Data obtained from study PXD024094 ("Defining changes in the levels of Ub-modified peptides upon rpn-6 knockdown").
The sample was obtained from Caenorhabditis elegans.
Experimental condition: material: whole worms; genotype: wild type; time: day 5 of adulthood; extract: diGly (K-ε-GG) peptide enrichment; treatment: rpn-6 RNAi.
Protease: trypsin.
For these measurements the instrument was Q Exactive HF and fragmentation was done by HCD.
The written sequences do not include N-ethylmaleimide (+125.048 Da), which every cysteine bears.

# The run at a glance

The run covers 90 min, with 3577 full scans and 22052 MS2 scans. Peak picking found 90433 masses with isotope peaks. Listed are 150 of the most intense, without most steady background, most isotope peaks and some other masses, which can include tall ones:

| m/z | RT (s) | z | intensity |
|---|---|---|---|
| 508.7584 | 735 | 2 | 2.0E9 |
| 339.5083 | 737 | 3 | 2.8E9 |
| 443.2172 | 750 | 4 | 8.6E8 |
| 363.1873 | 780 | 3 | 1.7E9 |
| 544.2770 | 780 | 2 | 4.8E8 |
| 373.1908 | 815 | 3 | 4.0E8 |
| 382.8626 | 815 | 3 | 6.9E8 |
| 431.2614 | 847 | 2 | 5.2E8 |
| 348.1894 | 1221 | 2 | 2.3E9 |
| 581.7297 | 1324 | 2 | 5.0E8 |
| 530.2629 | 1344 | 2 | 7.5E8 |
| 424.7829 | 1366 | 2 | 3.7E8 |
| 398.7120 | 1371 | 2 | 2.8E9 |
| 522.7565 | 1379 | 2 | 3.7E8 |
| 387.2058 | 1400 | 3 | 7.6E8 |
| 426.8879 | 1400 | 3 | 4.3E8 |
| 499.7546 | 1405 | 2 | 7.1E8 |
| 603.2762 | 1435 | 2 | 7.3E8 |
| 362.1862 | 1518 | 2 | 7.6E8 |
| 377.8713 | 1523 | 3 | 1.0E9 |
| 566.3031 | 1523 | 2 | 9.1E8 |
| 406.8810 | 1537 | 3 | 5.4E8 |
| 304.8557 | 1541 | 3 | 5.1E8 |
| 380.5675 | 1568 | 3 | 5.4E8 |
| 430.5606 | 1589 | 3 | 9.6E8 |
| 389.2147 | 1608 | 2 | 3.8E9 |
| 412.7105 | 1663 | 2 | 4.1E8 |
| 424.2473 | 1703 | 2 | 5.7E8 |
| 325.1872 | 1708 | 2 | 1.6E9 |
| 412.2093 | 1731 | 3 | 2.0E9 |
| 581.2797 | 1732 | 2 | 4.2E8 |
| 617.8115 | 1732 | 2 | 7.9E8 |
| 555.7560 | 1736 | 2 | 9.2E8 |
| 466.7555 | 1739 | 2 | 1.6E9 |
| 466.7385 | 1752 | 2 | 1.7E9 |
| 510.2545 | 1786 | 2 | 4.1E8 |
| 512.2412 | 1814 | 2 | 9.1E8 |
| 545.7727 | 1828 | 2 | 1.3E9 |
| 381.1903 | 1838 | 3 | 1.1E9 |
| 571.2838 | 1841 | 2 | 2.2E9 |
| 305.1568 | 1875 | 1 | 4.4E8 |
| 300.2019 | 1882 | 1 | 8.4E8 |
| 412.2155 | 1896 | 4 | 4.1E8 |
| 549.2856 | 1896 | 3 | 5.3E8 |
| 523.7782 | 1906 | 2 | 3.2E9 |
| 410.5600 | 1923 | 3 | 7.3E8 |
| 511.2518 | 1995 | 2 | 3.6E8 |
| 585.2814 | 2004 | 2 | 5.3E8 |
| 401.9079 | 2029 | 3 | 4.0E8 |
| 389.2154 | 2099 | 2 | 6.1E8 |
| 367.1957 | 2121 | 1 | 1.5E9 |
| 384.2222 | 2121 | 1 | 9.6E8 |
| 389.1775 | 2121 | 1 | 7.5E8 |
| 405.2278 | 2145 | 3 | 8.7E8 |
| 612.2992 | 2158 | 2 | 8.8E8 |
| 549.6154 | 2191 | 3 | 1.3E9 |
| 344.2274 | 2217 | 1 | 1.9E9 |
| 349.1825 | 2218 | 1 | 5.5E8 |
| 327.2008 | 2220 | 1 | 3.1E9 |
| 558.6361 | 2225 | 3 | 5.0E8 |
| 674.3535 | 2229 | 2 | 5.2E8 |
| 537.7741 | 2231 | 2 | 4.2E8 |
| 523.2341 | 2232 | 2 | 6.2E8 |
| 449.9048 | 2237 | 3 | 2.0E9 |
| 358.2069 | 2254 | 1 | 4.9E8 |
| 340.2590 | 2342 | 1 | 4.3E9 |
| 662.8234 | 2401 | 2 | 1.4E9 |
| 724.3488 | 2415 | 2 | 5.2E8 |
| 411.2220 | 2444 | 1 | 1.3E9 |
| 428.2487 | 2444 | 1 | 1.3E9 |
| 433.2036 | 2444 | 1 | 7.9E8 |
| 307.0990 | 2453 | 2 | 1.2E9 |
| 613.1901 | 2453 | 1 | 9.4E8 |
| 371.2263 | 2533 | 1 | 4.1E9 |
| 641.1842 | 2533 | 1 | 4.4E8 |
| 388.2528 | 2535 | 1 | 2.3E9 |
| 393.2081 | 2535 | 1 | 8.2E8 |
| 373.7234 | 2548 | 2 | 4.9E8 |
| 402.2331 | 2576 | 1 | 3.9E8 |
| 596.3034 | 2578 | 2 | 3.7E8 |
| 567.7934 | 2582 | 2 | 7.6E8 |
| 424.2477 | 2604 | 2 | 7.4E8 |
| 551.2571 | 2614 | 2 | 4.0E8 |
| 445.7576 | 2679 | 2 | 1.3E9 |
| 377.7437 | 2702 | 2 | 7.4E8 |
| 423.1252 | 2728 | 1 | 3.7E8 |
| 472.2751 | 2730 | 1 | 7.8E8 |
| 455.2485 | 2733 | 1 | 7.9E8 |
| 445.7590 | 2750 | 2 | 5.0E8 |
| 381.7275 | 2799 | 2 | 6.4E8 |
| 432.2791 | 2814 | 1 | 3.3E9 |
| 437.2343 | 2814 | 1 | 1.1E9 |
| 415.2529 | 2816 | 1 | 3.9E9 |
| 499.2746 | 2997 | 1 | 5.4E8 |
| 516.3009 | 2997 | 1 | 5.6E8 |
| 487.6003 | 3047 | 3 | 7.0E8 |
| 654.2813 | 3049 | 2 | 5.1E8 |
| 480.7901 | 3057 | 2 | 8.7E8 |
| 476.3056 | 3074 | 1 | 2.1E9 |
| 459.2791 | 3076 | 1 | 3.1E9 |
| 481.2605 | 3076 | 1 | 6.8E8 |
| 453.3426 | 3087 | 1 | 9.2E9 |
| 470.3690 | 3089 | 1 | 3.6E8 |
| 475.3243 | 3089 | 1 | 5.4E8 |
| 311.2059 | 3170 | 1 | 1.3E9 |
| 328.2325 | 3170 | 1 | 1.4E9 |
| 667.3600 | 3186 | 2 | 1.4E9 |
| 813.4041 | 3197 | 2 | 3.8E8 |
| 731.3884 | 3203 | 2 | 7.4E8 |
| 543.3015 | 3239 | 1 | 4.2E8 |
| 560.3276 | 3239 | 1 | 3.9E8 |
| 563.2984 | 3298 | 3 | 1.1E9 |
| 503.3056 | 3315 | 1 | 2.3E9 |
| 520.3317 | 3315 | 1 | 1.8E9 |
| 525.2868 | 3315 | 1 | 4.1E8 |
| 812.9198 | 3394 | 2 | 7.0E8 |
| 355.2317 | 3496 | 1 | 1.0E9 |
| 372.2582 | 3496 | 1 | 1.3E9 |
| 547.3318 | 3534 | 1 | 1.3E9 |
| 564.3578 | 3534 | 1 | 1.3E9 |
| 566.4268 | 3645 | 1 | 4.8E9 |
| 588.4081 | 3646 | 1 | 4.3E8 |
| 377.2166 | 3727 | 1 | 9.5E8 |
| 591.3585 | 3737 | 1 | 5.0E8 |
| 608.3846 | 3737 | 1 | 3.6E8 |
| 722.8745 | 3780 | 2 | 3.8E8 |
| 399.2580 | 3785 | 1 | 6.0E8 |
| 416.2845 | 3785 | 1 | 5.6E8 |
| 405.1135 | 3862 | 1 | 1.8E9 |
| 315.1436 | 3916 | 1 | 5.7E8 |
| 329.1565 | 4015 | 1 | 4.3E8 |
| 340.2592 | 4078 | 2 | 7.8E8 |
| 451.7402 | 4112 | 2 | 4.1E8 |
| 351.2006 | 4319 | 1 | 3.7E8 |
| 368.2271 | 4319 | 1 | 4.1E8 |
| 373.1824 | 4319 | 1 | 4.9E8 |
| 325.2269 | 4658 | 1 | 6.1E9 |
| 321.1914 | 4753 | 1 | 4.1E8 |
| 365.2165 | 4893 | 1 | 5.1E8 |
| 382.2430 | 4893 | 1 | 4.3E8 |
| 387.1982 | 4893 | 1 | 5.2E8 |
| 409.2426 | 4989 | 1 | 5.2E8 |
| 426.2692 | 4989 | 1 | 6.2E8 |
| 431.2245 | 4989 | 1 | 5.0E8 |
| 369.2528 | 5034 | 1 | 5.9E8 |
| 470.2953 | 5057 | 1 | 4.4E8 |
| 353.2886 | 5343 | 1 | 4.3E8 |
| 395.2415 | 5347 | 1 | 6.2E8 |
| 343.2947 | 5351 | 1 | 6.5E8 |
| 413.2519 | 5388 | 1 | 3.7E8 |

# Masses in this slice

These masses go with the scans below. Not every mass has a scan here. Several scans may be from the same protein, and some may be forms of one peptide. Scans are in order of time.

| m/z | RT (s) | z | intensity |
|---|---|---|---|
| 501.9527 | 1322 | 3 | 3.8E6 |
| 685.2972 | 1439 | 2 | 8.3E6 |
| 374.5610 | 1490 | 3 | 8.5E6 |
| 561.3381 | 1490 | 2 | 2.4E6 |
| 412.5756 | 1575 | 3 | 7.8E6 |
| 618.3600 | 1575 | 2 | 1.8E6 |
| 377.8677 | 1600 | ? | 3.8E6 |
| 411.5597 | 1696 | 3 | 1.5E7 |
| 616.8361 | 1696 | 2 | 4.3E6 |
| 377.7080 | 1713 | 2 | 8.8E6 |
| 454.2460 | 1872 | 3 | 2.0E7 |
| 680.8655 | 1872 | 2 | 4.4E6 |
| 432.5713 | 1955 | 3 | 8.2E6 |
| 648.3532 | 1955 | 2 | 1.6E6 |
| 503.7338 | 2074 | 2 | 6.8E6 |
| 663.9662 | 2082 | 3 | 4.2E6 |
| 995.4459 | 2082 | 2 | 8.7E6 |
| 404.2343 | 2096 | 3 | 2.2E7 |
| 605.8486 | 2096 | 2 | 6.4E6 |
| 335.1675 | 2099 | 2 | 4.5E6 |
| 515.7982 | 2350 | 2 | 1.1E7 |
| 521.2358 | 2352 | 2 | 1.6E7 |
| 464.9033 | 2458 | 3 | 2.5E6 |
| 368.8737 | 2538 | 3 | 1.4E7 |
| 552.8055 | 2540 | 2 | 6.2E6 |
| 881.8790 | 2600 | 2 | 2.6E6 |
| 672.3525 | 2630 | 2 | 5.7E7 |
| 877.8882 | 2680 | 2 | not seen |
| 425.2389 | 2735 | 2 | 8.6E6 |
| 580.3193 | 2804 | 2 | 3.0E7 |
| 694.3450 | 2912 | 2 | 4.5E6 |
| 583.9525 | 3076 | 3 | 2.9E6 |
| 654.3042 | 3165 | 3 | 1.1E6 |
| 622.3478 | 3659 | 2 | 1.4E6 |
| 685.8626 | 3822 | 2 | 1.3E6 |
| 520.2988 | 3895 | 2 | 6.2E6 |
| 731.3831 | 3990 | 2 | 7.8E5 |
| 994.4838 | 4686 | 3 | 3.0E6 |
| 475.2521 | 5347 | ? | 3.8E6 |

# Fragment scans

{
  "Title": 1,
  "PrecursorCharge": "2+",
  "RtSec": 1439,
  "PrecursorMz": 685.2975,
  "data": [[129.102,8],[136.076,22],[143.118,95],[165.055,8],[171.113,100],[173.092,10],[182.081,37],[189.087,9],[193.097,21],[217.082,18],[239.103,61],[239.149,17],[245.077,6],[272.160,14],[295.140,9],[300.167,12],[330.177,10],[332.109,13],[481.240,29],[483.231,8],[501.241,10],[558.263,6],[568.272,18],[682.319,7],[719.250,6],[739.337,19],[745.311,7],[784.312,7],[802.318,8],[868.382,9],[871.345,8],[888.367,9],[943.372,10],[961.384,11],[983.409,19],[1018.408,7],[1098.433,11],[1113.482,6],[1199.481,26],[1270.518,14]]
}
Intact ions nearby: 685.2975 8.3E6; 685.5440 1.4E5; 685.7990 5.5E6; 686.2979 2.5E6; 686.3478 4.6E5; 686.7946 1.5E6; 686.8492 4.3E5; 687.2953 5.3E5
Candidates, best first: {"VATDDEGNSK[+114.0429]GY": "99%"}
Fragment matches:
* 182.08 = y1
* 239.10 = y2
* 481.24 = y3
* 568.27 = y4
* 682.32 = y5
* 739.34 = y6
* 868.38 = y7
* 983.41 = y8
* 1098.43 = y9
* 1199.48 = y10
* 1270.52 = y11
* 171.11 = b2
* 272.16 = b3
* 802.32 = b8
* 784.31 = b8-18
* 871.35 = b9-18
* 1113.48 = b10-18
* 143.12 = a2
* 173.09 = AT internal
* 189.09 = TD-28 internal
* 217.08 = TD internal
* 245.08 = DE internal
* 300.17 = K[+114.0429]G internal
* 330.18 = SK[+114.0429] internal
* 332.11 = TDD internal
* 501.24 = GNSK[+114.0429] internal
* 136.08 = Y immonium

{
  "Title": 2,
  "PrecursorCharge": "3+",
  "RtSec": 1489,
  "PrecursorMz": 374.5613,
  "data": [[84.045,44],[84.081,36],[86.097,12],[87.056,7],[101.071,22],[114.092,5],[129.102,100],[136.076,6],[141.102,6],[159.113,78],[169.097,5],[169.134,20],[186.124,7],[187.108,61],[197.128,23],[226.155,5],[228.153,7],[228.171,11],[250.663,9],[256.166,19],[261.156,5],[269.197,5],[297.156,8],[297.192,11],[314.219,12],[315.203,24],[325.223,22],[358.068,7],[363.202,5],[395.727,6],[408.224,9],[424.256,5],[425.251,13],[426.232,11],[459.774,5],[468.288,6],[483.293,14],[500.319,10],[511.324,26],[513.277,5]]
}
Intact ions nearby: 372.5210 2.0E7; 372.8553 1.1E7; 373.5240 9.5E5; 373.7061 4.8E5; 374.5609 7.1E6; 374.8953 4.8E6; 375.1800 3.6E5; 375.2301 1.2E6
Candidates, best first: {"SVKPAQPVKPA": "99%"}
Fragment matches:
* 511.32 = y5
* 256.17 = y5(2+)
* 187.11 = b2
* 315.20 = b3
* 483.29 = b5
* 468.29 = b9(2+)
* 169.10 = b2-18
* 297.19 = b3-18
* 395.73 = b8-17(2+)
* 459.77 = b9-17(2+)
* 159.11 = a2
* 297.16 = PAQ internal
* 325.22 = VKP internal
* 425.25 = KPAQ internal
* 84.05 = Q-17 immonium
* 84.08 = K-17 immonium
* 101.07 = Q immonium

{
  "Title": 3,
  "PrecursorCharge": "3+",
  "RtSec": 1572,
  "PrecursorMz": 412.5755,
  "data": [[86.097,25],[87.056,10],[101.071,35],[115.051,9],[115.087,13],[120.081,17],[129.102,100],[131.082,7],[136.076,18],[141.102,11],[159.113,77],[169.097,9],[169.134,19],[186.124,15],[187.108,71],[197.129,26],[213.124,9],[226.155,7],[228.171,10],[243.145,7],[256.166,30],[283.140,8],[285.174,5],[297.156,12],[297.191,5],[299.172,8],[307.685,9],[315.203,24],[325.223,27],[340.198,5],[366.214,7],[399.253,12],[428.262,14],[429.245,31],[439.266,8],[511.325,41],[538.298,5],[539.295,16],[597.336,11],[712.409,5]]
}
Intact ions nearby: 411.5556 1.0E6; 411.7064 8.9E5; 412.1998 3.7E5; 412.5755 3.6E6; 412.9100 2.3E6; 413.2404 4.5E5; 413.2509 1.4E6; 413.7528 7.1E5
Compared with scan 2, the neutral mass is about 114.04 Da heavier. The peaks in common include that scan's b2, y5 and y5(2+). Moved by the same mass: scan 2's b3 to 429.25, b5 to 597.34.
Candidates, best first: {"SVK[+114.0429]PAQPVKPA": "99%"}
Fragment matches:
* 315.20 = y3
* 511.33 = y5
* 256.17 = y5(2+)
* 187.11 = b2
* 429.25 = b3
* 597.34 = b5
* 299.17 = b5(2+)
* 297.19 = y3-18
* 169.10 = b2-18
* 159.11 = a2
* 297.16 = PAQ internal
* 325.22 = PVK internal
* 439.27 = VK[+114.0429]P internal
* 539.30 = K[+114.0429]PAQ internal
* 101.07 = Q immonium

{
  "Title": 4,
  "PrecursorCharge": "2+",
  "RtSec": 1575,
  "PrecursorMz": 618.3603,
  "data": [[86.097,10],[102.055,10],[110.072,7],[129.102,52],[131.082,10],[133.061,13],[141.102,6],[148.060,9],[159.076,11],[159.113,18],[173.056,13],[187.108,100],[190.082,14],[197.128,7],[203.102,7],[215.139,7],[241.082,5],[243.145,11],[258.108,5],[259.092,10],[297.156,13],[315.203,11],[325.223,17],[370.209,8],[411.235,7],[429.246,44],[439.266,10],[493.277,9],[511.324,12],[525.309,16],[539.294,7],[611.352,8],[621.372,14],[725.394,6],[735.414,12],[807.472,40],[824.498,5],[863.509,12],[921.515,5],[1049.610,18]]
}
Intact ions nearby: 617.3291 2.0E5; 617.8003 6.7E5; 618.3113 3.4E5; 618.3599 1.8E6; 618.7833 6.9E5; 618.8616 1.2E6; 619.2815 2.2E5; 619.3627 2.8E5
The same neutral mass as scan 3, in a different charge state and at about the same time. The peaks in common include scan 3's b2, b3, y3 and y5.
Candidates, best first: {"SVK[+114.0429]PAQPVKPA": "99%"}
Fragment matches:
* 315.20 = y3
* 511.32 = y5
* 807.47 = y8
* 187.11 = b2
* 429.25 = b3
* 725.39 = b6
* 921.52 = b8
* 1049.61 = b9
* 525.31 = b9(2+)
* 411.24 = b3-18
* 159.11 = a2
* 197.13 = PV internal
* 297.16 = PAQ internal
* 325.22 = PVK internal
* 439.27 = VK[+114.0429]P internal
* 493.28 = PAQPV internal
* 539.29 = K[+114.0429]PAQ internal
* 621.37 = PAQPVK internal

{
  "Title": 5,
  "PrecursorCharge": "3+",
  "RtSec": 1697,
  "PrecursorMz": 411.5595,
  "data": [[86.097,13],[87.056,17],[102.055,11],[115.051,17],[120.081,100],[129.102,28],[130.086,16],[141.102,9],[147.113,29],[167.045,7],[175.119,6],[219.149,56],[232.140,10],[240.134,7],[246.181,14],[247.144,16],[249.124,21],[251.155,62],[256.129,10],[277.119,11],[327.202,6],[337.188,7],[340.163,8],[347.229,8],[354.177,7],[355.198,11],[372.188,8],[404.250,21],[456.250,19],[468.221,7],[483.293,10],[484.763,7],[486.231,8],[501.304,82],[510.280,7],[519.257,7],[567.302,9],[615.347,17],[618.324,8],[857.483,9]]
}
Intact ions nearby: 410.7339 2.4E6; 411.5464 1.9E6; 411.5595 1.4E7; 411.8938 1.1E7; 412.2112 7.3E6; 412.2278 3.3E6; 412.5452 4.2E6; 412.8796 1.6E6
Candidates, best first: {"VFEK[+114.0429]NPGTVK": "99%"}
Fragment matches:
* 147.11 = y1
* 246.18 = y2
* 347.23 = y3
* 404.25 = y4
* 501.30 = y5
* 251.16 = y5(2+)
* 615.35 = y6
* 857.48 = y7
* 567.30 = y9(2+)
* 247.14 = b2
* 618.32 = b4
* 129.10 = y1-18
* 130.09 = y1-17
* 483.29 = y5-18
* 484.76 = y8-18(2+)
* 219.15 = a2
* 249.12 = FE-28 internal
* 256.13 = PGT internal
* 277.12 = FE internal
* 354.18 = EK[+114.0429]-18 internal
* 355.20 = PGTV internal
* 372.19 = EK[+114.0429] internal
* 468.22 = EK[+114.0429]N-18 internal
* 486.23 = EK[+114.0429]N internal
* 519.26 = FEK[+114.0429] internal
* 87.06 = N immonium
* 102.06 = E immonium
* 120.08 = F immonium

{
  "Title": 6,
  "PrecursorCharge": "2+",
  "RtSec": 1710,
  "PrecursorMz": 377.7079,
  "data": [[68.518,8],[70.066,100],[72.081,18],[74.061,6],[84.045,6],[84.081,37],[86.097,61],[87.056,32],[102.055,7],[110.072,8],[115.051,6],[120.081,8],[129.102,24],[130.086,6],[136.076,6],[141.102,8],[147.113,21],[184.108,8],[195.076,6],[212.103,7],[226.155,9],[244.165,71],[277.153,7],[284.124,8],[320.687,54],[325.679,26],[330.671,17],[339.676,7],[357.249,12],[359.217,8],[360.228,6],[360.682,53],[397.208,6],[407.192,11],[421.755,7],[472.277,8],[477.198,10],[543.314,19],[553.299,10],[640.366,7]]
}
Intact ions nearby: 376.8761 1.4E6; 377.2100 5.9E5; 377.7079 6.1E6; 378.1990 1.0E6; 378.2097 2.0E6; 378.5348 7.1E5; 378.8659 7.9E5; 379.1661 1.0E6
Candidates, best first: {"NPADLPK": "99%"}
Fragment matches:
* 147.11 = y1
* 244.17 = y2
* 357.25 = y3
* 472.28 = y4
* 543.31 = y5
* 640.37 = y6
* 320.69 = y6(2+)
* 212.10 = b2
* 129.10 = y1-18
* 130.09 = y1-17
* 226.16 = y2-18
* 195.08 = b2-17
* 87.06 = a1
* 184.11 = a2
* 284.12 = PAD internal
* 397.21 = PADL internal
* 70.07 = P immonium
* 84.08 = K-17 immonium
* 86.10 = L/I immonium

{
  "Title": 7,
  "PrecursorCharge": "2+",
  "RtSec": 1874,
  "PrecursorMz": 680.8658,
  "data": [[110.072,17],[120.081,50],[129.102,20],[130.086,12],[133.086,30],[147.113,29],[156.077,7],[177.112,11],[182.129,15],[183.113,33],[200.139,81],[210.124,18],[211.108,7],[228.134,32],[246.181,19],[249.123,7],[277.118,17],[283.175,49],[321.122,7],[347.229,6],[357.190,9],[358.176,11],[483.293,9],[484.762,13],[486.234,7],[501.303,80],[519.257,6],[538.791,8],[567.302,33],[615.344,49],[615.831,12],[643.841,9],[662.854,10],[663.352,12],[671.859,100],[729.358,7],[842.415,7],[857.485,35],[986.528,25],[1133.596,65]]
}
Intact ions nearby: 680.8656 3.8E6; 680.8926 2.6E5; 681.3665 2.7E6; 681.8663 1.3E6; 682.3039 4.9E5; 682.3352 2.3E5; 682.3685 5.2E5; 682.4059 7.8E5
Against scan 5, this peptide measures about 128.06 Da heavier. Recurring here: scan 5's y1, y2, y3, y5, y6, y7 and y9(2+).
Candidates, best first: {"QVFEK[+114.0429]NPGTVK": "99%"}
Fragment matches:
* 147.11 = y1
* 246.18 = y2
* 347.23 = y3
* 501.30 = y5
* 615.34 = y6
* 857.49 = y7
* 986.53 = y8
* 1133.60 = y9
* 567.30 = y9(2+)
* 228.13 = b2
* 129.10 = y1-18
* 130.09 = y1-17
* 483.29 = y5-18
* 484.76 = y8-18(2+)
* 210.12 = b2-18
* 211.11 = b2-17
* 357.19 = b3-18
* 358.18 = b3-17
* 486.23 = b4-18
* 729.36 = b5-17
* 842.42 = b6-18
* 200.14 = a2
* 671.86 = precursor-18(2+)
* 249.12 = FE-28 internal
* 277.12 = FE internal
* 519.26 = FEK[+114.0429] internal
* 120.08 = F immonium

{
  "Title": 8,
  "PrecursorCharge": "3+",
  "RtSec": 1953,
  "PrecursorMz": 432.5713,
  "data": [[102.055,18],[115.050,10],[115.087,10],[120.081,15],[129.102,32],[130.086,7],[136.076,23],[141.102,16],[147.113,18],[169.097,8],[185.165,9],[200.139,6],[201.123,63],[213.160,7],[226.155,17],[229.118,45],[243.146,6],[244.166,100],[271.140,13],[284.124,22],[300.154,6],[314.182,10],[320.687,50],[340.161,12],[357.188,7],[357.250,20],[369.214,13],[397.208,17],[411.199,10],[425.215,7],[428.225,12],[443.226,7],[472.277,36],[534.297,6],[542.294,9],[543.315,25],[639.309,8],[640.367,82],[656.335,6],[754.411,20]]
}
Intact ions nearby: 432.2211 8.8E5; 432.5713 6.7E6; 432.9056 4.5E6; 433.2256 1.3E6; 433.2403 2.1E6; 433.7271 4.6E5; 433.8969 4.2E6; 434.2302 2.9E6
Compared with scan 6, the neutral mass is about 541.29 Da heavier. Recurring here: scan 6's y1, y2, y3, y4, y5, y6 and y6(2+).
Candidates, best first: {"VEAK[+114.0429]NPADLPK": "99%"}
Fragment matches:
* 147.11 = y1
* 244.17 = y2
* 357.25 = y3
* 472.28 = y4
* 543.32 = y5
* 640.37 = y6
* 320.69 = y6(2+)
* 754.41 = y7
* 534.30 = y9(2+)
* 229.12 = b2
* 300.15 = b3
* 542.29 = b4
* 656.34 = b5
* 129.10 = y1-18
* 130.09 = y1-17
* 226.16 = y2-18
* 639.31 = b5-17
* 201.12 = a2
* 141.10 = PA-28 internal
* 169.10 = PA internal
* 284.12 = PAD internal
* 314.18 = AK[+114.0429] internal
* 357.19 = K[+114.0429]N internal
* 397.21 = PADL internal
* 425.22 = EAK[+114.0429]-18 internal
* 428.23 = AK[+114.0429]N internal
* 443.23 = EAK[+114.0429] internal
* 102.06 = E immonium

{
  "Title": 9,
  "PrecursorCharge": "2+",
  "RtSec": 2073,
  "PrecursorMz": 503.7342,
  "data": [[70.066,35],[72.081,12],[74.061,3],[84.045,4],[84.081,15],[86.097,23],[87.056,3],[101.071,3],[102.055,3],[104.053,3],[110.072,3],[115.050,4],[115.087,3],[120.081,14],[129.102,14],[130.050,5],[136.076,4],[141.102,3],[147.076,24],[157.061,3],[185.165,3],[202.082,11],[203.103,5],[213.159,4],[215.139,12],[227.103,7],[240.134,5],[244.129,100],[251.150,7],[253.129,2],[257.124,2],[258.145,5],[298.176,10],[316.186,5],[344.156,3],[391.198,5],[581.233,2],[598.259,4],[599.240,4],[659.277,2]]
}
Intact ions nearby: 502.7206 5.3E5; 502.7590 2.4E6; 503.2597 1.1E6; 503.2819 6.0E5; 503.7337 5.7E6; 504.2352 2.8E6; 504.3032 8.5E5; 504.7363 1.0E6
Candidates, best first: {"SNTGGQAFPQ": "70%"}
Fragment matches:
* 147.08 = y1
* 244.13 = y2
* 391.20 = y3
* 202.08 = b2
* 130.05 = y1-17
* 227.10 = y2-17
* 598.26 = b7-18
* 599.24 = b7-17
* 115.05 = GG internal
* 257.12 = GQA internal
* 344.16 = TGGQ internal
* 70.07 = P immonium
* 74.06 = T immonium
* 84.05 = Q-17 immonium
* 87.06 = N immonium
* 101.07 = Q immonium
* 120.08 = F immonium

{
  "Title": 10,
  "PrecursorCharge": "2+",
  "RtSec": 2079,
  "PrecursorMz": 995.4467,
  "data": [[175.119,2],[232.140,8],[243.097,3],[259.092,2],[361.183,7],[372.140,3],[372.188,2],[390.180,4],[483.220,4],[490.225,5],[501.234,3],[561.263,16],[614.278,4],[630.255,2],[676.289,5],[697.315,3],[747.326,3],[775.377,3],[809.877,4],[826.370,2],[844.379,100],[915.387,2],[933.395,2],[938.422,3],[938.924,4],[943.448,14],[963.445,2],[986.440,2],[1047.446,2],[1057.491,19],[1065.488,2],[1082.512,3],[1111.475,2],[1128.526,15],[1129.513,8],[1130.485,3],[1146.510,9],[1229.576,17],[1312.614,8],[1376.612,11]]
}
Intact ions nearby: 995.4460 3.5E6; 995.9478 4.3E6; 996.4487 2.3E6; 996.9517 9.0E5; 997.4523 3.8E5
Candidates, best first: {"[+42.0106]-AEEK[+114.0429]M[+15.9949]TANVPADAEEGR": "99%"}
Fragment matches:
* 175.12 = y1
* 232.14 = y2
* 361.18 = y3
* 490.23 = y4
* 561.26 = y5
* 676.29 = y6
* 747.33 = y7
* 844.38 = y8
* 943.45 = y9
* 1057.49 = y10
* 1128.53 = y11
* 1229.58 = y12
* 1376.61 = y13
* 809.88 = y14(2+)
* 938.92 = y16(2+)
* 243.10 = b2
* 372.14 = b3
* 614.28 = b4
* 933.40 = b7
* 1047.45 = b8
* 1146.51 = b9
* 826.37 = y8-18
* 1312.61 = y13-64
* 697.32 = b5-64
* 915.39 = b7-18
* 1082.51 = b9-64
* 963.45 = precursor-64(2+)
* 986.44 = precursor-18(2+)
* 259.09 = EE internal
* 372.19 = EK[+114.0429] internal
* 390.18 = K[+114.0429]M[+15.9949] internal

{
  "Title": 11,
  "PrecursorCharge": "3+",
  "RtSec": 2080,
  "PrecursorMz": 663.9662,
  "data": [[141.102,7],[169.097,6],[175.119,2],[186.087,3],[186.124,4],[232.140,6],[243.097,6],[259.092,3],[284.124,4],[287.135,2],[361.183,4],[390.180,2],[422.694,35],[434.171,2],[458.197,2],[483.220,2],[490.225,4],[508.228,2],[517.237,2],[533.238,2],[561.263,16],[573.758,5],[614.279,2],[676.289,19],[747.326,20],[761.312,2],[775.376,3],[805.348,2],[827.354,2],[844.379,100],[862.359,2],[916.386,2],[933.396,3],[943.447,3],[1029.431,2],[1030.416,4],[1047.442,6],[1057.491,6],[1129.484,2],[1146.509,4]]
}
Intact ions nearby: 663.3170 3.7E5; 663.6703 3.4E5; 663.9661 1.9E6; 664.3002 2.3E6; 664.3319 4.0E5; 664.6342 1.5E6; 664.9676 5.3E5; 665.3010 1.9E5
Same neutral mass as scan 10, in a different charge state and at about the same time. The peaks in common include scan 10's y3, y4, y5, y6, y7, y8, y9 and y10.
Candidates, best first: {"[+42.0106]-AEEK[+114.0429]M[+15.9949]TANVPADAEEGR": "99%"}
Fragment matches:
* 175.12 = y1
* 232.14 = y2
* 361.18 = y3
* 490.23 = y4
* 561.26 = y5
* 676.29 = y6
* 747.33 = y7
* 844.38 = y8
* 422.69 = y8(2+)
* 943.45 = y9
* 1057.49 = y10
* 243.10 = b2
* 614.28 = b4
* 761.31 = b5
* 862.36 = b6
* 933.40 = b7
* 1047.44 = b8
* 1146.51 = b9
* 573.76 = b9(2+)
* 827.35 = y8-17
* 458.20 = b7-18(2+)
* 1029.43 = b8-18
* 1030.42 = b8-17
* 1129.48 = b9-17
* 141.10 = PA-28 internal
* 169.10 = PA internal
* 186.09 = AN internal
* 259.09 = EE internal
* 284.12 = PAD internal
* 287.14 = TAN internal
* 390.18 = K[+114.0429]M[+15.9949] internal
* 434.17 = M[+15.9949]TAN internal

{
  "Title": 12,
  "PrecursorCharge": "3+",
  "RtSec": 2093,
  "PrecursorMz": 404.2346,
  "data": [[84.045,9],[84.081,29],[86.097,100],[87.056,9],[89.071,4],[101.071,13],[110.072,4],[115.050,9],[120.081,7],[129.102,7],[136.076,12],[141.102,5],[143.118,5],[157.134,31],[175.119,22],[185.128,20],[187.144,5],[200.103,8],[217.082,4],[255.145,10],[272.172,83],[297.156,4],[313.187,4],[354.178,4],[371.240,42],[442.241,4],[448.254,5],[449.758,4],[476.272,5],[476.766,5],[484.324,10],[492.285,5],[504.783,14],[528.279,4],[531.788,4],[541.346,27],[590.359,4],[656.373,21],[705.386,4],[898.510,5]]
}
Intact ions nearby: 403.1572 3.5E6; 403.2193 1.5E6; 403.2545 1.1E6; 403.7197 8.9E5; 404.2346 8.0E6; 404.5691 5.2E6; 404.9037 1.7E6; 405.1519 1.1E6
Candidates, best first: {"LAQK[+114.0429]DGLVPR": "99%"}
Fragment matches:
* 175.12 = y1
* 272.17 = y2
* 371.24 = y3
* 484.32 = y4
* 541.35 = y5
* 656.37 = y6
* 898.51 = y7
* 449.76 = y7(2+)
* 185.13 = b2
* 313.19 = b3
* 255.15 = y2-17
* 504.78 = y8-18(2+)
* 157.13 = a2
* 200.10 = AQ internal
* 442.24 = AQK[+114.0429] internal
* 528.28 = K[+114.0429]DGL internal
* 84.05 = Q-17 immonium
* 86.10 = L/I immonium
* 101.07 = Q immonium

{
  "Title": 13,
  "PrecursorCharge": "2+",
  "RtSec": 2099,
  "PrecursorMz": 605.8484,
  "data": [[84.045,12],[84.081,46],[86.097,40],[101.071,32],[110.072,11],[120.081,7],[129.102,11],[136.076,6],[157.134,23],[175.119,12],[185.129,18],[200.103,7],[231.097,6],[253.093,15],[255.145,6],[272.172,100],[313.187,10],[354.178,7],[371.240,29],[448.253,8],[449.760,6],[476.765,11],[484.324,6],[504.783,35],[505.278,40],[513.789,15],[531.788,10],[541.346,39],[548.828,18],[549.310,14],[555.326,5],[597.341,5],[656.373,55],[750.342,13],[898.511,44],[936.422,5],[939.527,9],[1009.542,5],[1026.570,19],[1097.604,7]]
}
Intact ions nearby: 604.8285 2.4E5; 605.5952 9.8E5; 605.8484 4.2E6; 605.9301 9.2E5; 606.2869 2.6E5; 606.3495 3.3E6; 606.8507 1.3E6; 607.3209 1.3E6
The same neutral mass as scan 12, at another charge and at about the same time. Recurring here: that scan's y1, y2, y3, y4, y5, y6, y7 and y7(2+).
Candidates, best first: {"LAQK[+114.0429]DGLVPR": "99%"}
Fragment matches:
* 175.12 = y1
* 272.17 = y2
* 371.24 = y3
* 484.32 = y4
* 541.35 = y5
* 656.37 = y6
* 898.51 = y7
* 449.76 = y7(2+)
* 1026.57 = y8
* 513.79 = y8(2+)
* 1097.60 = y9
* 549.31 = y9(2+)
* 185.13 = b2
* 313.19 = b3
* 555.33 = b4
* 939.53 = b8
* 255.15 = y2-17
* 1009.54 = y8-17
* 504.78 = y8-18(2+)
* 505.28 = y8-17(2+)
* 157.13 = a2
* 597.34 = precursor-17(2+)
* 200.10 = AQ internal
* 84.05 = Q-17 immonium
* 86.10 = L/I immonium
* 101.07 = Q immonium

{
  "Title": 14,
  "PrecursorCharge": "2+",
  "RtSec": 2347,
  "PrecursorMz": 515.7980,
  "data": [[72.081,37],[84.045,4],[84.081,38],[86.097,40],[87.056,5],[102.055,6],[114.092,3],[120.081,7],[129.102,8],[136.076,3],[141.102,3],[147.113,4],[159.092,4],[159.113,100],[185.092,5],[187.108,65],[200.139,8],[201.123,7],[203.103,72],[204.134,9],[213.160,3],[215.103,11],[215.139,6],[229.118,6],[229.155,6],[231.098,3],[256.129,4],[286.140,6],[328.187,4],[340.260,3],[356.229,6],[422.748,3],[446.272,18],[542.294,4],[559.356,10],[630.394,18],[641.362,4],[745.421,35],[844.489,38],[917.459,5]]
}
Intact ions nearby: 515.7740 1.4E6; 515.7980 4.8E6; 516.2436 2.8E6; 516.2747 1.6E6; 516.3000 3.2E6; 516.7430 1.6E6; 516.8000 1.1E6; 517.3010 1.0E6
Candidates, best first: {"SVVDALK[+114.0429]GK": "99%"}
Fragment matches:
* 147.11 = y1
* 204.13 = y2
* 446.27 = y3
* 559.36 = y4
* 630.39 = y5
* 745.42 = y6
* 844.49 = y7
* 422.75 = y7(2+)
* 187.11 = b2
* 129.10 = y1-18
* 159.11 = a2
* 215.10 = VD internal
* 286.14 = VDA internal
* 356.23 = LK[+114.0429] internal
* 542.29 = DALK[+114.0429] internal
* 72.08 = V immonium
* 84.08 = K-17 immonium
* 86.10 = L/I immonium

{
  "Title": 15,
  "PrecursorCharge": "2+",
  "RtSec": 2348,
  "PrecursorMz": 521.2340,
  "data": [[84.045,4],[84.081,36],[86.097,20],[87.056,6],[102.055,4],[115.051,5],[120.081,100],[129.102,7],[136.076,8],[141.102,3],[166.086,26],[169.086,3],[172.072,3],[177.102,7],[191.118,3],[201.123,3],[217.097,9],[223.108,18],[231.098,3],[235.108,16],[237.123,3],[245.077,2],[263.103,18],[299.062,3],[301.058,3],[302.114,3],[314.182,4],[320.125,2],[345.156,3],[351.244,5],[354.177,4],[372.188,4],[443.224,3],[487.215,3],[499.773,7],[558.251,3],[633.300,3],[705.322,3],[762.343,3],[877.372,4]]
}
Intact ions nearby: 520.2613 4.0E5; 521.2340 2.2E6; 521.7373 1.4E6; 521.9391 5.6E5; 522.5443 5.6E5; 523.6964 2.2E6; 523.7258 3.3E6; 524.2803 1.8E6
Candidates, best first: {"FDEK[+114.0429]ANGF": "98%"}
Fragment matches:
* 166.09 = y1
* 223.11 = y2
* 263.10 = b2
* 705.32 = b5
* 320.13 = y3-17
* 633.30 = y5-17
* 762.34 = y6-17
* 877.37 = y7-17
* 235.11 = a2
* 172.07 = NG internal
* 245.08 = DE internal
* 314.18 = K[+114.0429]A internal
* 354.18 = EK[+114.0429]-18 internal
* 372.19 = EK[+114.0429] internal
* 443.22 = EK[+114.0429]A internal
* 487.22 = DEK[+114.0429] internal
* 558.25 = DEK[+114.0429]A internal
* 84.05 = E-18 immonium
* 87.06 = N immonium
* 102.06 = E immonium
* 120.08 = F immonium

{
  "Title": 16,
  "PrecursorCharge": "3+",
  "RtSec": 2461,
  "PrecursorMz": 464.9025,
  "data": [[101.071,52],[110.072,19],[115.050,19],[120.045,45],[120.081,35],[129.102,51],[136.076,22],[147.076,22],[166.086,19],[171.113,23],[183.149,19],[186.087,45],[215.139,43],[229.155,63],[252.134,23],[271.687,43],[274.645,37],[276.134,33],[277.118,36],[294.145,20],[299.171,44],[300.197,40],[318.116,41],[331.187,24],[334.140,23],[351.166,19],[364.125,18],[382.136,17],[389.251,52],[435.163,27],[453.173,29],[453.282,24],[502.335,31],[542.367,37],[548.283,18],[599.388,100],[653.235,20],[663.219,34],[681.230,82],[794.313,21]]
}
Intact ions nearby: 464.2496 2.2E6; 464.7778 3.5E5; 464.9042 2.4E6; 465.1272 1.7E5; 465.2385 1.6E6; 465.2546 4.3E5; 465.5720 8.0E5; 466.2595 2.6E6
Candidates, best first: {"EDHACIPLK[+114.0429]K": "50%", "EDHACIPIK[+114.0429]K": "50%"}
I/L variants: identical fragment masses.
Fragment matches under the best match:
* 389.25 = y2
* 502.34 = y3
* 599.39 = y4
* 300.20 = y4(2+)
* 382.14 = b3
* 453.17 = b4
* 681.23 = b5
* 794.31 = b6
* 129.10 = y1-18
* 364.13 = b3-18
* 435.16 = b4-18
* 663.22 = b5-18
* 653.24 = a5
* 453.28 = PLK[+114.0429] internal
* 110.07 = H immonium

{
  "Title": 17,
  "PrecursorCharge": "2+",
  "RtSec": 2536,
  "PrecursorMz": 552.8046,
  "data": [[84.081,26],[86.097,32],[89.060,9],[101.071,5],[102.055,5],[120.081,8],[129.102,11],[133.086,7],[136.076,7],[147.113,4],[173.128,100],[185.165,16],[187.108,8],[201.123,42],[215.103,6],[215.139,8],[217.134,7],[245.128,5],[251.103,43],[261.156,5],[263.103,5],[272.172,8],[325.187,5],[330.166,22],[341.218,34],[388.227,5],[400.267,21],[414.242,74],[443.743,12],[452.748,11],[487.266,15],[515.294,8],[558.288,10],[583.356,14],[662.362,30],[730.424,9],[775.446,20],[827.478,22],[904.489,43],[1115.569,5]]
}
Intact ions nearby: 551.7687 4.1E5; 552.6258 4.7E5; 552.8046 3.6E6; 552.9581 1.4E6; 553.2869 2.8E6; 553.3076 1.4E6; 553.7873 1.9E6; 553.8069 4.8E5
Candidates, best first: {"TVEIFDKPR": "99%"}
Fragment matches:
* 272.17 = y2
* 400.27 = y3
* 515.29 = y4
* 662.36 = y5
* 775.45 = y6
* 388.23 = y6(2+)
* 904.49 = y7
* 452.75 = y7(2+)
* 201.12 = b2
* 330.17 = b3
* 443.74 = y7-18(2+)
* 173.13 = a2
* 263.10 = FD internal
* 84.08 = K-17 immonium
* 86.10 = L/I immonium
* 102.06 = E immonium
* 120.08 = F immonium

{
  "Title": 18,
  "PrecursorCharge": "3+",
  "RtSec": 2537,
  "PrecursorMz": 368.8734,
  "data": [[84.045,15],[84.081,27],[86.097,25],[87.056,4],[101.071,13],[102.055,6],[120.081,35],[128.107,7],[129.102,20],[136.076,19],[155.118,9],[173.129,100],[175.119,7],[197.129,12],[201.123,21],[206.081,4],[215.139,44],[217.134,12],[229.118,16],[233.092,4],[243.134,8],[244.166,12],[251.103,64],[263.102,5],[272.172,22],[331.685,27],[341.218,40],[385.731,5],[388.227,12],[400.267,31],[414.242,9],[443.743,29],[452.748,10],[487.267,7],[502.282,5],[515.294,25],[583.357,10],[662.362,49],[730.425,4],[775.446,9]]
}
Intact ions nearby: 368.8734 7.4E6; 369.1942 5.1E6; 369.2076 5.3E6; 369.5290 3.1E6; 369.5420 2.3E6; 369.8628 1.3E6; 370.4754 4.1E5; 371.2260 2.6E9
Same neutral mass as scan 17, in a different charge state and at about the same time. The peaks in common include that scan's b2, y2, y3, y4, y5, y6, y6(2+) and y7(2+).
Candidates, best first: {"TVEIFDKPR": "99%"}
Fragment matches:
* 175.12 = y1
* 272.17 = y2
* 400.27 = y3
* 515.29 = y4
* 662.36 = y5
* 331.69 = y5(2+)
* 775.45 = y6
* 388.23 = y6(2+)
* 452.75 = y7(2+)
* 502.28 = y8(2+)
* 201.12 = b2
* 443.74 = y7-18(2+)
* 173.13 = a2
* 215.14 = EI-28 internal
* 229.12 = VE internal
* 243.13 = EI internal
* 263.10 = FD internal
* 84.05 = E-18 immonium
* 84.08 = K-17 immonium
* 86.10 = L/I immonium
* 102.06 = E immonium
* 120.08 = F immonium

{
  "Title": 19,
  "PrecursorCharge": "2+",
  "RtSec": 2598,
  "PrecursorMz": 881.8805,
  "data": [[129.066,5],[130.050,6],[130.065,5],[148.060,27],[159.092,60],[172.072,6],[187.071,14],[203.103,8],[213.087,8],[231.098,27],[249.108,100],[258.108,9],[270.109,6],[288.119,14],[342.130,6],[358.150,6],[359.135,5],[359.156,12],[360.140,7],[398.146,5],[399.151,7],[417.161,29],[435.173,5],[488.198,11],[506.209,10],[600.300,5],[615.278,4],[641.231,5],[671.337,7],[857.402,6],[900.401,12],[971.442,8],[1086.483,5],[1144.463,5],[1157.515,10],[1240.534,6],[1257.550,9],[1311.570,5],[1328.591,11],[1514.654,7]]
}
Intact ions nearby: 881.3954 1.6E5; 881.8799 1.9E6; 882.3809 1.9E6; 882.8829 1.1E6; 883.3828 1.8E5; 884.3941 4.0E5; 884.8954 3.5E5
Candidates, best first: {"GNWGDQK[+114.0429]DELAGETE": "99%"}
Fragment matches:
* 148.06 = y1
* 249.11 = y2
* 435.17 = y4
* 506.21 = y5
* 172.07 = b2
* 358.15 = b3
* 900.40 = b7
* 1144.46 = b9
* 1257.55 = b10
* 1328.59 = b11
* 1514.65 = b13
* 130.05 = y1-18
* 231.10 = y2-18
* 360.14 = y3-18
* 417.16 = y4-18
* 488.20 = y5-18
* 398.15 = b4-17
* 641.23 = b6-17
* 1240.53 = b10-17
* 1311.57 = b11-17
* 129.07 = AG internal
* 187.07 = GE internal
* 258.11 = AGE internal
* 270.11 = GET-18 internal
* 288.12 = GET internal
* 359.14 = WGD internal
* 359.16 = AGET internal
* 600.30 = K[+114.0429]DEL internal
* 615.28 = QK[+114.0429]DE internal
* 159.09 = W immonium

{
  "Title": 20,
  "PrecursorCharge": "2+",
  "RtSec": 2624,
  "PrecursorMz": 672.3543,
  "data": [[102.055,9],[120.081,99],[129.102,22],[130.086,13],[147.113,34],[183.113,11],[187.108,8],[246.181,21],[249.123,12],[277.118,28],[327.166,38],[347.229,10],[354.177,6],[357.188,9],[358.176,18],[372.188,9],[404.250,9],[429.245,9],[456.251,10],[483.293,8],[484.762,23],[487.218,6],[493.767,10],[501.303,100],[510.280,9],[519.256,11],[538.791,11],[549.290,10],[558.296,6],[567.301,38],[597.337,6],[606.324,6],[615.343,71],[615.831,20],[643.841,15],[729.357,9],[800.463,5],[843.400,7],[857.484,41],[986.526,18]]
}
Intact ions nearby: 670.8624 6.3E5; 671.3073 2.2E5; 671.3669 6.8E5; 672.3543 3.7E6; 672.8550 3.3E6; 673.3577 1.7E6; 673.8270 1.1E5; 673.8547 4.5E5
Compared with scan 7, the neutral mass is about 17.02 Da lighter. Shared peaks include that scan's y1, y2, y3, y5, y6, y7, y8 and y9(2+).
Candidates, best first: {"[-17.0265]-QVFEK[+114.0429]NPGTVK": "99%"}
Fragment matches:
* 147.11 = y1
* 246.18 = y2
* 347.23 = y3
* 404.25 = y4
* 501.30 = y5
* 615.34 = y6
* 857.48 = y7
* 429.25 = y7(2+)
* 986.53 = y8
* 493.77 = y8(2+)
* 567.30 = y9(2+)
* 358.18 = b3
* 487.22 = b4
* 729.36 = b5
* 843.40 = b6
* 129.10 = y1-18
* 130.09 = y1-17
* 483.29 = y5-18
* 597.34 = y6-18
* 484.76 = y8-18(2+)
* 558.30 = y9-18(2+)
* 183.11 = a2
* 249.12 = FE-28 internal
* 277.12 = FE internal
* 354.18 = EK[+114.0429]-18 internal
* 357.19 = K[+114.0429]N internal
* 372.19 = EK[+114.0429] internal
* 519.26 = FEK[+114.0429] internal
* 102.06 = E immonium
* 120.08 = F immonium

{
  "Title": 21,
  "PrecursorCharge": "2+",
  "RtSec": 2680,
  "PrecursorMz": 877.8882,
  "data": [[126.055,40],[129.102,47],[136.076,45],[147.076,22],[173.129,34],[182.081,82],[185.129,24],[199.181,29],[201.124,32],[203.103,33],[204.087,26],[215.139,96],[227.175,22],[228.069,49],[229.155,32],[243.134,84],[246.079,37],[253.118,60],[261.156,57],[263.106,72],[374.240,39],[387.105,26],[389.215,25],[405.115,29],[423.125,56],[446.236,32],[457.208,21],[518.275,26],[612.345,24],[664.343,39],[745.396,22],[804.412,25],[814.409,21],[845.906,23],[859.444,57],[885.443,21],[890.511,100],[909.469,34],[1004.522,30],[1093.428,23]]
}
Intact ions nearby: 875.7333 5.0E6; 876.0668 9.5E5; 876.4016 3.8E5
Candidates, best first: {"LEDDDTGTDGGK[+114.0429]LAAY": "60%"}
Fragment matches:
* 182.08 = y1
* 253.12 = y2
* 243.13 = b2
* 215.14 = a2
* 136.08 = Y immonium

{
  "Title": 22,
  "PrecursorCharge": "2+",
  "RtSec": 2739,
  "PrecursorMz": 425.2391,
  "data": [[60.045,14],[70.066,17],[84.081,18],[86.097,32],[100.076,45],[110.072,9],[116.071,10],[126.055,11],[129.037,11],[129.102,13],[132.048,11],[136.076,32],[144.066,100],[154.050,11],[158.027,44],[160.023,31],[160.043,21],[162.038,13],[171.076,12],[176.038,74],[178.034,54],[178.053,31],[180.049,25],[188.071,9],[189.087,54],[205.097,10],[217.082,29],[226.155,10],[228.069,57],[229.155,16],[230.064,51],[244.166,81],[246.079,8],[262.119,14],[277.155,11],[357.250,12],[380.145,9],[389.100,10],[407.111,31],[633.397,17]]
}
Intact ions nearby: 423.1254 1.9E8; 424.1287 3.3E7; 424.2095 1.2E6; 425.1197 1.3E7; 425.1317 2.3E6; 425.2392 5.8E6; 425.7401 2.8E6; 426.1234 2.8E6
Candidates, best first: {"SEYLIPK": "90%"}
Fragment matches:
* 244.17 = y2
* 357.25 = y3
* 633.40 = y5
* 217.08 = b2
* 380.15 = b3
* 129.10 = y1-18
* 226.16 = y2-18
* 60.05 = a1
* 189.09 = a2
* 70.07 = P immonium
* 84.08 = K-17 immonium
* 86.10 = L/I immonium
* 136.08 = Y immonium

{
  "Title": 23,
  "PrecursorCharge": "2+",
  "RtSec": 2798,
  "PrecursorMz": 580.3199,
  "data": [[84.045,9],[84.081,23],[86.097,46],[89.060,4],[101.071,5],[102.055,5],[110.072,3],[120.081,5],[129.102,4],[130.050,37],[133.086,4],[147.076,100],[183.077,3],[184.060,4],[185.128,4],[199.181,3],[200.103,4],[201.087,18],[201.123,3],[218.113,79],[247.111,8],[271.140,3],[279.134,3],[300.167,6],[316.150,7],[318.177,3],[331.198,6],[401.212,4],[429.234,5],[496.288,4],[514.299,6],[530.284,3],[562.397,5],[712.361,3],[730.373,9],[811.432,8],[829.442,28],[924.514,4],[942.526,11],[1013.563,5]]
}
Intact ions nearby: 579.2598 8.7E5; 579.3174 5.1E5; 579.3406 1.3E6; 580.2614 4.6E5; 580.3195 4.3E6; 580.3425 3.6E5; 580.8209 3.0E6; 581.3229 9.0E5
Candidates, best first: {"GK[+114.0429]TISEVIAQ": "99%"}
Fragment matches:
* 147.08 = y1
* 218.11 = y2
* 331.20 = y3
* 300.17 = b2
* 401.21 = b3
* 514.30 = b4
* 730.37 = b6
* 829.44 = b7
* 942.53 = b8
* 1013.56 = b9
* 130.05 = y1-17
* 200.10 = y2-18
* 201.09 = y2-17
* 496.29 = b4-18
* 712.36 = b6-18
* 811.43 = b7-18
* 924.51 = b8-18
* 185.13 = IA internal
* 201.12 = IS internal
* 316.15 = SEV internal
* 429.23 = ISEV internal
* 84.05 = E-18 immonium
* 86.10 = L/I immonium
* 101.07 = Q immonium
* 102.06 = E immonium

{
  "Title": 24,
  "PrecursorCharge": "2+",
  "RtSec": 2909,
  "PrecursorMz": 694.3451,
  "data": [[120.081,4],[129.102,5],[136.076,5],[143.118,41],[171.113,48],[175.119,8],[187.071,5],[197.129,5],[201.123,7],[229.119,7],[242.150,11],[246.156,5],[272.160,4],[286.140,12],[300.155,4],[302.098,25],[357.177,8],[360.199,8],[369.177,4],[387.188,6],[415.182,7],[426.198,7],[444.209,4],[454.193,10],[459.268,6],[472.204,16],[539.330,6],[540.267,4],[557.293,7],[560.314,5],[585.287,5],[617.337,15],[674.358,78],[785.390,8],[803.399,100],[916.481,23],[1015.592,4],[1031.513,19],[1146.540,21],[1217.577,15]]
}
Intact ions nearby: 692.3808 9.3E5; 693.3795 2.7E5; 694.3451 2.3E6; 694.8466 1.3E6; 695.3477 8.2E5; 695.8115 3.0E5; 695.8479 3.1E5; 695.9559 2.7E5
Candidates, best first: {"GLADDIEGGTVNAR": "99%"}
Fragment matches:
* 175.12 = y1
* 246.16 = y2
* 360.20 = y3
* 459.27 = y4
* 560.31 = y5
* 617.34 = y6
* 674.36 = y7
* 803.40 = y8
* 916.48 = y9
* 1031.51 = y10
* 1146.54 = y11
* 1217.58 = y12
* 171.11 = b2
* 242.15 = b3
* 357.18 = b4
* 472.20 = b5
* 585.29 = b6
* 785.39 = y8-18
* 454.19 = b5-18
* 143.12 = a2
* 444.21 = a5
* 557.29 = a6
* 187.07 = AD internal
* 201.12 = TV internal
* 229.12 = DI internal
* 300.16 = LAD internal
* 302.10 = ADD internal
* 415.18 = LADD internal

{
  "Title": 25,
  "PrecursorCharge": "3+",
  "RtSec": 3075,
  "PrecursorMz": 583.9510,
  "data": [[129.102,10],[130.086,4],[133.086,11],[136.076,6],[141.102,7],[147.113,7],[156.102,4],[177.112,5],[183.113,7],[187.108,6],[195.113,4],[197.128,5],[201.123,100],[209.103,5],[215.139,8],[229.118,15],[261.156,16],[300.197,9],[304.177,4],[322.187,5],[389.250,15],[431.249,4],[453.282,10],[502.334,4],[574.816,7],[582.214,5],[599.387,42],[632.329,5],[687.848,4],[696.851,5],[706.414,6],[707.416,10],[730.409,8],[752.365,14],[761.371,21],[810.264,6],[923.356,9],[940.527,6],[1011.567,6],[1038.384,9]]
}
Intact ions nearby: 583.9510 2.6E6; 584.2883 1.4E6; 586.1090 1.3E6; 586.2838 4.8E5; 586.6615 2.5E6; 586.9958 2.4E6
Candidates, best first: {"DLEEDHACIPLK[+114.0429]K": "45%", "DLEEDHACIPIK[+114.0429]K": "45%"}
I/L variants: identical fragment masses.
Fragment matches under the best match:
* 147.11 = y1
* 389.25 = y2
* 502.33 = y3
* 599.39 = y4
* 300.20 = y4(2+)
* 940.53 = y6
* 1011.57 = y7
* 574.82 = y8(2+)
* 632.33 = y9(2+)
* 696.85 = y10(2+)
* 761.37 = y11(2+)
* 229.12 = b2
* 1038.38 = b8
* 129.10 = y1-18
* 130.09 = y1-17
* 687.85 = y10-18(2+)
* 752.37 = y11-18(2+)
* 201.12 = a2
* 209.10 = HA internal
* 453.28 = PLK[+114.0429] internal

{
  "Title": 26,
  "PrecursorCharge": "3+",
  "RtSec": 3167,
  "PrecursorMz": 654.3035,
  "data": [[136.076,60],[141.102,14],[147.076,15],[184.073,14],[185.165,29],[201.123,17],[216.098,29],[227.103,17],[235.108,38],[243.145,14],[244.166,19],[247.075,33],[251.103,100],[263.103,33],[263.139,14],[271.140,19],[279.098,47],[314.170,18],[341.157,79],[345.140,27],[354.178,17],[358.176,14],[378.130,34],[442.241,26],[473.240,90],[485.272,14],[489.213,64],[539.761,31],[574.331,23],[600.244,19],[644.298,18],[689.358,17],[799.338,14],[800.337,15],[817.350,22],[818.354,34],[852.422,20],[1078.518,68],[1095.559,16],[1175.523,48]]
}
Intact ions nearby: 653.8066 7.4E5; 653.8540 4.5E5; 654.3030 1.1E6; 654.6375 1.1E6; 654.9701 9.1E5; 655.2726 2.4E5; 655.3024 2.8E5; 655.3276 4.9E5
Candidates, best first: {"DYISQEFPEYDGQK[+114.0429]K": "65%", "DYISQEFPEYDGQKK[+114.0429]": "25%"}
The fragments leave the site open.
Fragment matches under the best match:
* 574.33 = y4
* 689.36 = y5
* 852.42 = y6
* 1078.52 = y8
* 539.76 = y8(2+)
* 279.10 = b2
* 251.10 = a2
* 345.14 = SQE internal
* 136.08 = Y immonium

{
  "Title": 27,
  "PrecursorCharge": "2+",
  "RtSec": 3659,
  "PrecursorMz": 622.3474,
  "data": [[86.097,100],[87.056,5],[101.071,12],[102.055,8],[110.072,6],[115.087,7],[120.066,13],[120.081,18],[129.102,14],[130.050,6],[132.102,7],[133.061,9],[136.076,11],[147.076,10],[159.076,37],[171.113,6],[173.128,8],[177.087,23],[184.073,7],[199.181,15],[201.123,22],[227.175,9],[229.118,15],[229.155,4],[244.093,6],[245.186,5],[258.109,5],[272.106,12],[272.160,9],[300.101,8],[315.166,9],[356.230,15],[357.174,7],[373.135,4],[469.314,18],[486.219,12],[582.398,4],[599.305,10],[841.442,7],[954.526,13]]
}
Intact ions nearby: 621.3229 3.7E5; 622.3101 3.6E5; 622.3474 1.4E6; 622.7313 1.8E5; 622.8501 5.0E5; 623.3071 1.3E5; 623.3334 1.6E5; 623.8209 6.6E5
Candidates, best first: {"LDQELK[+114.0429]LIGT": "99%"}
Fragment matches:
* 120.07 = y1
* 177.09 = y2
* 229.12 = b2
* 357.17 = b3
* 486.22 = b4
* 599.31 = b5
* 841.44 = b6
* 954.53 = b7
* 102.06 = y1-18
* 159.08 = y2-18
* 272.16 = y3-18
* 201.12 = a2
* 171.11 = IG internal
* 199.18 = LI-28 internal
* 227.18 = LI internal
* 244.09 = DQ internal
* 258.11 = QE internal
* 356.23 = LK[+114.0429] internal
* 373.14 = DQE internal
* 469.31 = LK[+114.0429]L internal
* 582.40 = LK[+114.0429]LI internal
* 86.10 = L/I immonium
* 101.07 = Q immonium

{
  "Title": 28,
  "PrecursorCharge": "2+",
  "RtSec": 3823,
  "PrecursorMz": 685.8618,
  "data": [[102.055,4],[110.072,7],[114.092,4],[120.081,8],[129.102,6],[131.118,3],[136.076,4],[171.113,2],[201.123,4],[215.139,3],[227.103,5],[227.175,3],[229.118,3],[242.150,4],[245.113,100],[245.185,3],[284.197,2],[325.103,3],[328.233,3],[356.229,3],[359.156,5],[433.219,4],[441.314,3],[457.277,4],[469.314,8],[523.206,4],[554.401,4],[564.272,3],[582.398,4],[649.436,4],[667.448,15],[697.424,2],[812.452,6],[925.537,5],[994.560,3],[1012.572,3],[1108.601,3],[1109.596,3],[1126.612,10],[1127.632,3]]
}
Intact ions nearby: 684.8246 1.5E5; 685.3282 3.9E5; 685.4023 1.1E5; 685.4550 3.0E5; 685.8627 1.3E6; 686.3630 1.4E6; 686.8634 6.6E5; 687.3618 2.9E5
Candidates, best first: {"K[+114.0429]LLIDDLSNPE": "99%"}
Fragment matches:
* 245.11 = y2
* 359.16 = y3
* 356.23 = b2
* 469.31 = b3
* 582.40 = b4
* 697.42 = b5
* 812.45 = b6
* 925.54 = b7
* 1012.57 = b8
* 1126.61 = b9
* 227.10 = y2-18
* 994.56 = b8-18
* 1108.60 = b9-18
* 328.23 = a2
* 554.40 = a4
* 201.12 = LS internal
* 227.18 = LL internal
* 229.12 = ID internal
* 102.06 = E immonium
* 1109.60 = b9-18 iso1

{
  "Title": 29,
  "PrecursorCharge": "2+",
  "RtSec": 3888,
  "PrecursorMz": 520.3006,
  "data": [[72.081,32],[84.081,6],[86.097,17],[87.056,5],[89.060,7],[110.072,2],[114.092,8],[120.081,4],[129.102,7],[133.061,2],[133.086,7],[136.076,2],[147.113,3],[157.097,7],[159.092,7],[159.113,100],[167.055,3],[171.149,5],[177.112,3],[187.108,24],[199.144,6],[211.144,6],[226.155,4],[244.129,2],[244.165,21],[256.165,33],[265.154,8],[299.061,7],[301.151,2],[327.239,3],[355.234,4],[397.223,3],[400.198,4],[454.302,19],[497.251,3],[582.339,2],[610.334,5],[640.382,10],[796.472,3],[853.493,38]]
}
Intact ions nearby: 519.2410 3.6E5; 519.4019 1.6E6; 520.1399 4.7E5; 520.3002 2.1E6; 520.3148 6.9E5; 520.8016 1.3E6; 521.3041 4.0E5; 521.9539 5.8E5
Candidates, best first: {"SVGGVWPLPK": "99%"}
Fragment matches:
* 147.11 = y1
* 244.17 = y2
* 454.30 = y4
* 640.38 = y5
* 796.47 = y7
* 853.49 = y8
* 187.11 = b2
* 244.13 = b3
* 301.15 = b4
* 129.10 = y1-18
* 226.16 = y2-18
* 159.11 = a2
* 157.10 = VG internal
* 211.14 = PL internal
* 397.22 = WPL internal
* 400.20 = GGVW internal
* 72.08 = V immonium
* 84.08 = K-17 immonium
* 86.10 = L/I immonium
* 159.09 = W immonium

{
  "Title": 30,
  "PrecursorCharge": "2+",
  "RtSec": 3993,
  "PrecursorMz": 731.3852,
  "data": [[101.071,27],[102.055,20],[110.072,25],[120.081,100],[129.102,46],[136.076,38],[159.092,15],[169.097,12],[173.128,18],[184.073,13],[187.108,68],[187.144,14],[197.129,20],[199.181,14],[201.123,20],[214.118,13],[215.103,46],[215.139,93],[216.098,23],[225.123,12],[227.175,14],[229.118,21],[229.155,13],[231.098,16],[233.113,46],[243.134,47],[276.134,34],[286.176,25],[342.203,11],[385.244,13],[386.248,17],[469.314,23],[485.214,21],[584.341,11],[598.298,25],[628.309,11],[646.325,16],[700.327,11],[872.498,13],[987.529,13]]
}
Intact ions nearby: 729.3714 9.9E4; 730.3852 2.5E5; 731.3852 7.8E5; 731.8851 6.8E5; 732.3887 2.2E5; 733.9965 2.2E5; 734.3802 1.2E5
Candidates, best first: {"EIFQQK[+114.0429]LIDVD": "45%"}
Fragment matches:
* 233.11 = y2
* 243.13 = b2
* 646.33 = b5
* 215.10 = y2-18
* 225.12 = b2-18
* 628.31 = b5-18
* 102.06 = a1
* 215.14 = a2
* 342.20 = LID internal
* 469.31 = K[+114.0429]LI internal
* 584.34 = K[+114.0429]LID internal
* 101.07 = Q immonium
* 120.08 = F immonium

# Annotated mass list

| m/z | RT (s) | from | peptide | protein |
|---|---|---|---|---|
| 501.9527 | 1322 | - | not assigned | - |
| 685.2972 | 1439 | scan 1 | VATDDEGNSK[+114.0429]GY | pab-2 |
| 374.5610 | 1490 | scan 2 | SVKPAQPVKPA | vig-1 |
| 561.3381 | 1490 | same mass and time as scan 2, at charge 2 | SVKPAQPVKPA | vig-1 |
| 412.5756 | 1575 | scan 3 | SVK[+114.0429]PAQPVKPA | vig-1 |
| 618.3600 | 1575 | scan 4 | SVK[+114.0429]PAQPVKPA | vig-1 |
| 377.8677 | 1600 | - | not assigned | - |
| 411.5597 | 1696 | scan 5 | VFEK[+114.0429]NPGTVK | rpl-18A |
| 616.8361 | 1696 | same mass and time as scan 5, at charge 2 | VFEK[+114.0429]NPGTVK | rpl-18A |
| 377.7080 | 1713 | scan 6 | NPADLPK | eef-2 |
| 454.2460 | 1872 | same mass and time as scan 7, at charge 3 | QVFEK[+114.0429]NPGTVK | rpl-18A |
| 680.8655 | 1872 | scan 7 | QVFEK[+114.0429]NPGTVK | rpl-18A |
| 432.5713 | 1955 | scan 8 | VEAK[+114.0429]NPADLPK | eef-2 |
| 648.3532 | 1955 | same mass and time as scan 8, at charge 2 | VEAK[+114.0429]NPADLPK | eef-2 |
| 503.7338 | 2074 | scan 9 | SNTGGQAFPQ (uncertain) | eef-2, if the peptide is right |
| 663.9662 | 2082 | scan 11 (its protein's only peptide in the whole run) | [+42.0106]-AEEK[+114.0429]M[+15.9949]TANVPADAEEGR | Plasma membrane proteolipid 3 (P91491) (rests on one peptide) |
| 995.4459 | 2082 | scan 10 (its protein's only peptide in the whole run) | [+42.0106]-AEEK[+114.0429]M[+15.9949]TANVPADAEEGR | Plasma membrane proteolipid 3 (P91491) (rests on one peptide) |
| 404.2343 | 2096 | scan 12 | LAQK[+114.0429]DGLVPR | rps-21 |
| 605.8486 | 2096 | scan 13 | LAQK[+114.0429]DGLVPR | rps-21 |
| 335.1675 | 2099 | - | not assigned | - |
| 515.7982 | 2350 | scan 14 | SVVDALK[+114.0429]GK | rplp-2.1 |
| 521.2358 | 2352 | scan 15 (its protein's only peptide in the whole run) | FDEK[+114.0429]ANGF | lec-3 (rests on one peptide) |
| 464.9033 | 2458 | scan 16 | EDHACIPLK[+114.0429]K (I or L uncertain) | eef-2 |
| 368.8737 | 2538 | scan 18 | TVEIFDKPR | hex-1 |
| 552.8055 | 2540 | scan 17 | TVEIFDKPR | hex-1 |
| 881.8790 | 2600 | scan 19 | GNWGDQK[+114.0429]DELAGETE | vig-1 |
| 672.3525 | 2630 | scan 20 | [-17.0265]-QVFEK[+114.0429]NPGTVK | rpl-18A |
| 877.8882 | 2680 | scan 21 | LEDDDTGTDGGK[+114.0429]LAAY (uncertain) | rpb-8, if the peptide is right |
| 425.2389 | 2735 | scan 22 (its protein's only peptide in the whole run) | SEYLIPK | ttr-15 (rests on one peptide) |
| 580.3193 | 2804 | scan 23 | GK[+114.0429]TISEVIAQ | rplp-2.1 |
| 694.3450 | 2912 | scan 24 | GLADDIEGGTVNAR | eef-2 |
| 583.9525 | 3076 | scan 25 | DLEEDHACIPLK[+114.0429]K (I or L uncertain) | eef-2 |
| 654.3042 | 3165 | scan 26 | DYISQEFPEYDGQK[+114.0429]K (site uncertain) | UBX domain-containing protein (O45628) |
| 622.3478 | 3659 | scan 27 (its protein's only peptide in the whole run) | LDQELK[+114.0429]LIGT | rps-9 (rests on one peptide) |
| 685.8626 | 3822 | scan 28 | K[+114.0429]LLIDDLSNPE | UBX domain-containing protein (O45628) |
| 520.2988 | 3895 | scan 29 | SVGGVWPLPK | hex-1 |
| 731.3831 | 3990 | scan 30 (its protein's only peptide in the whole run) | EIFQQK[+114.0429]LIDVD (only a guess) | cdo-1, if the peptide is right (rests on one peptide) |
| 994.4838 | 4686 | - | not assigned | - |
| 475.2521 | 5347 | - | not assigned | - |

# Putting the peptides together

- Scans 2, 3, 4 and 19: 2 peptides of Hyaluronan/mRNA-binding protein domain-containing protein (vig-1, H2KYR1). These scans cover residues 45-55 and 203-217 of its 378 residues.
- Scans 5, 7 and 20: 2 peptides of Large ribosomal subunit protein eL20 (rpl-18A, O44480). These scans cover residues 69-79 of its 180 residues.
- Scans 6, 8, 16, 24 and 25: 5 peptides of Elongation factor 2 (eef-2, P29691). These scans cover residues 503-513, 554-566 and 606-619 of its 852 residues. Scan 9 may belong here too.
- Scans 14 and 23: 2 peptides of Large ribosomal subunit protein P2 (rplp-2.1, O01504). These scans cover residues 41-57 of its 107 residues.
- Scans 17, 18 and 29: 2 peptides of Beta-hexosaminidase A (hex-1, Q22492). These scans cover residues 30-39 and 161-169 of its 555 residues.
- Scans 26 and 28: 2 peptides of UBX domain-containing protein (CELE_H40L08.1, O45628). These scans cover residues 129-143 and 239-249 of its 444 residues.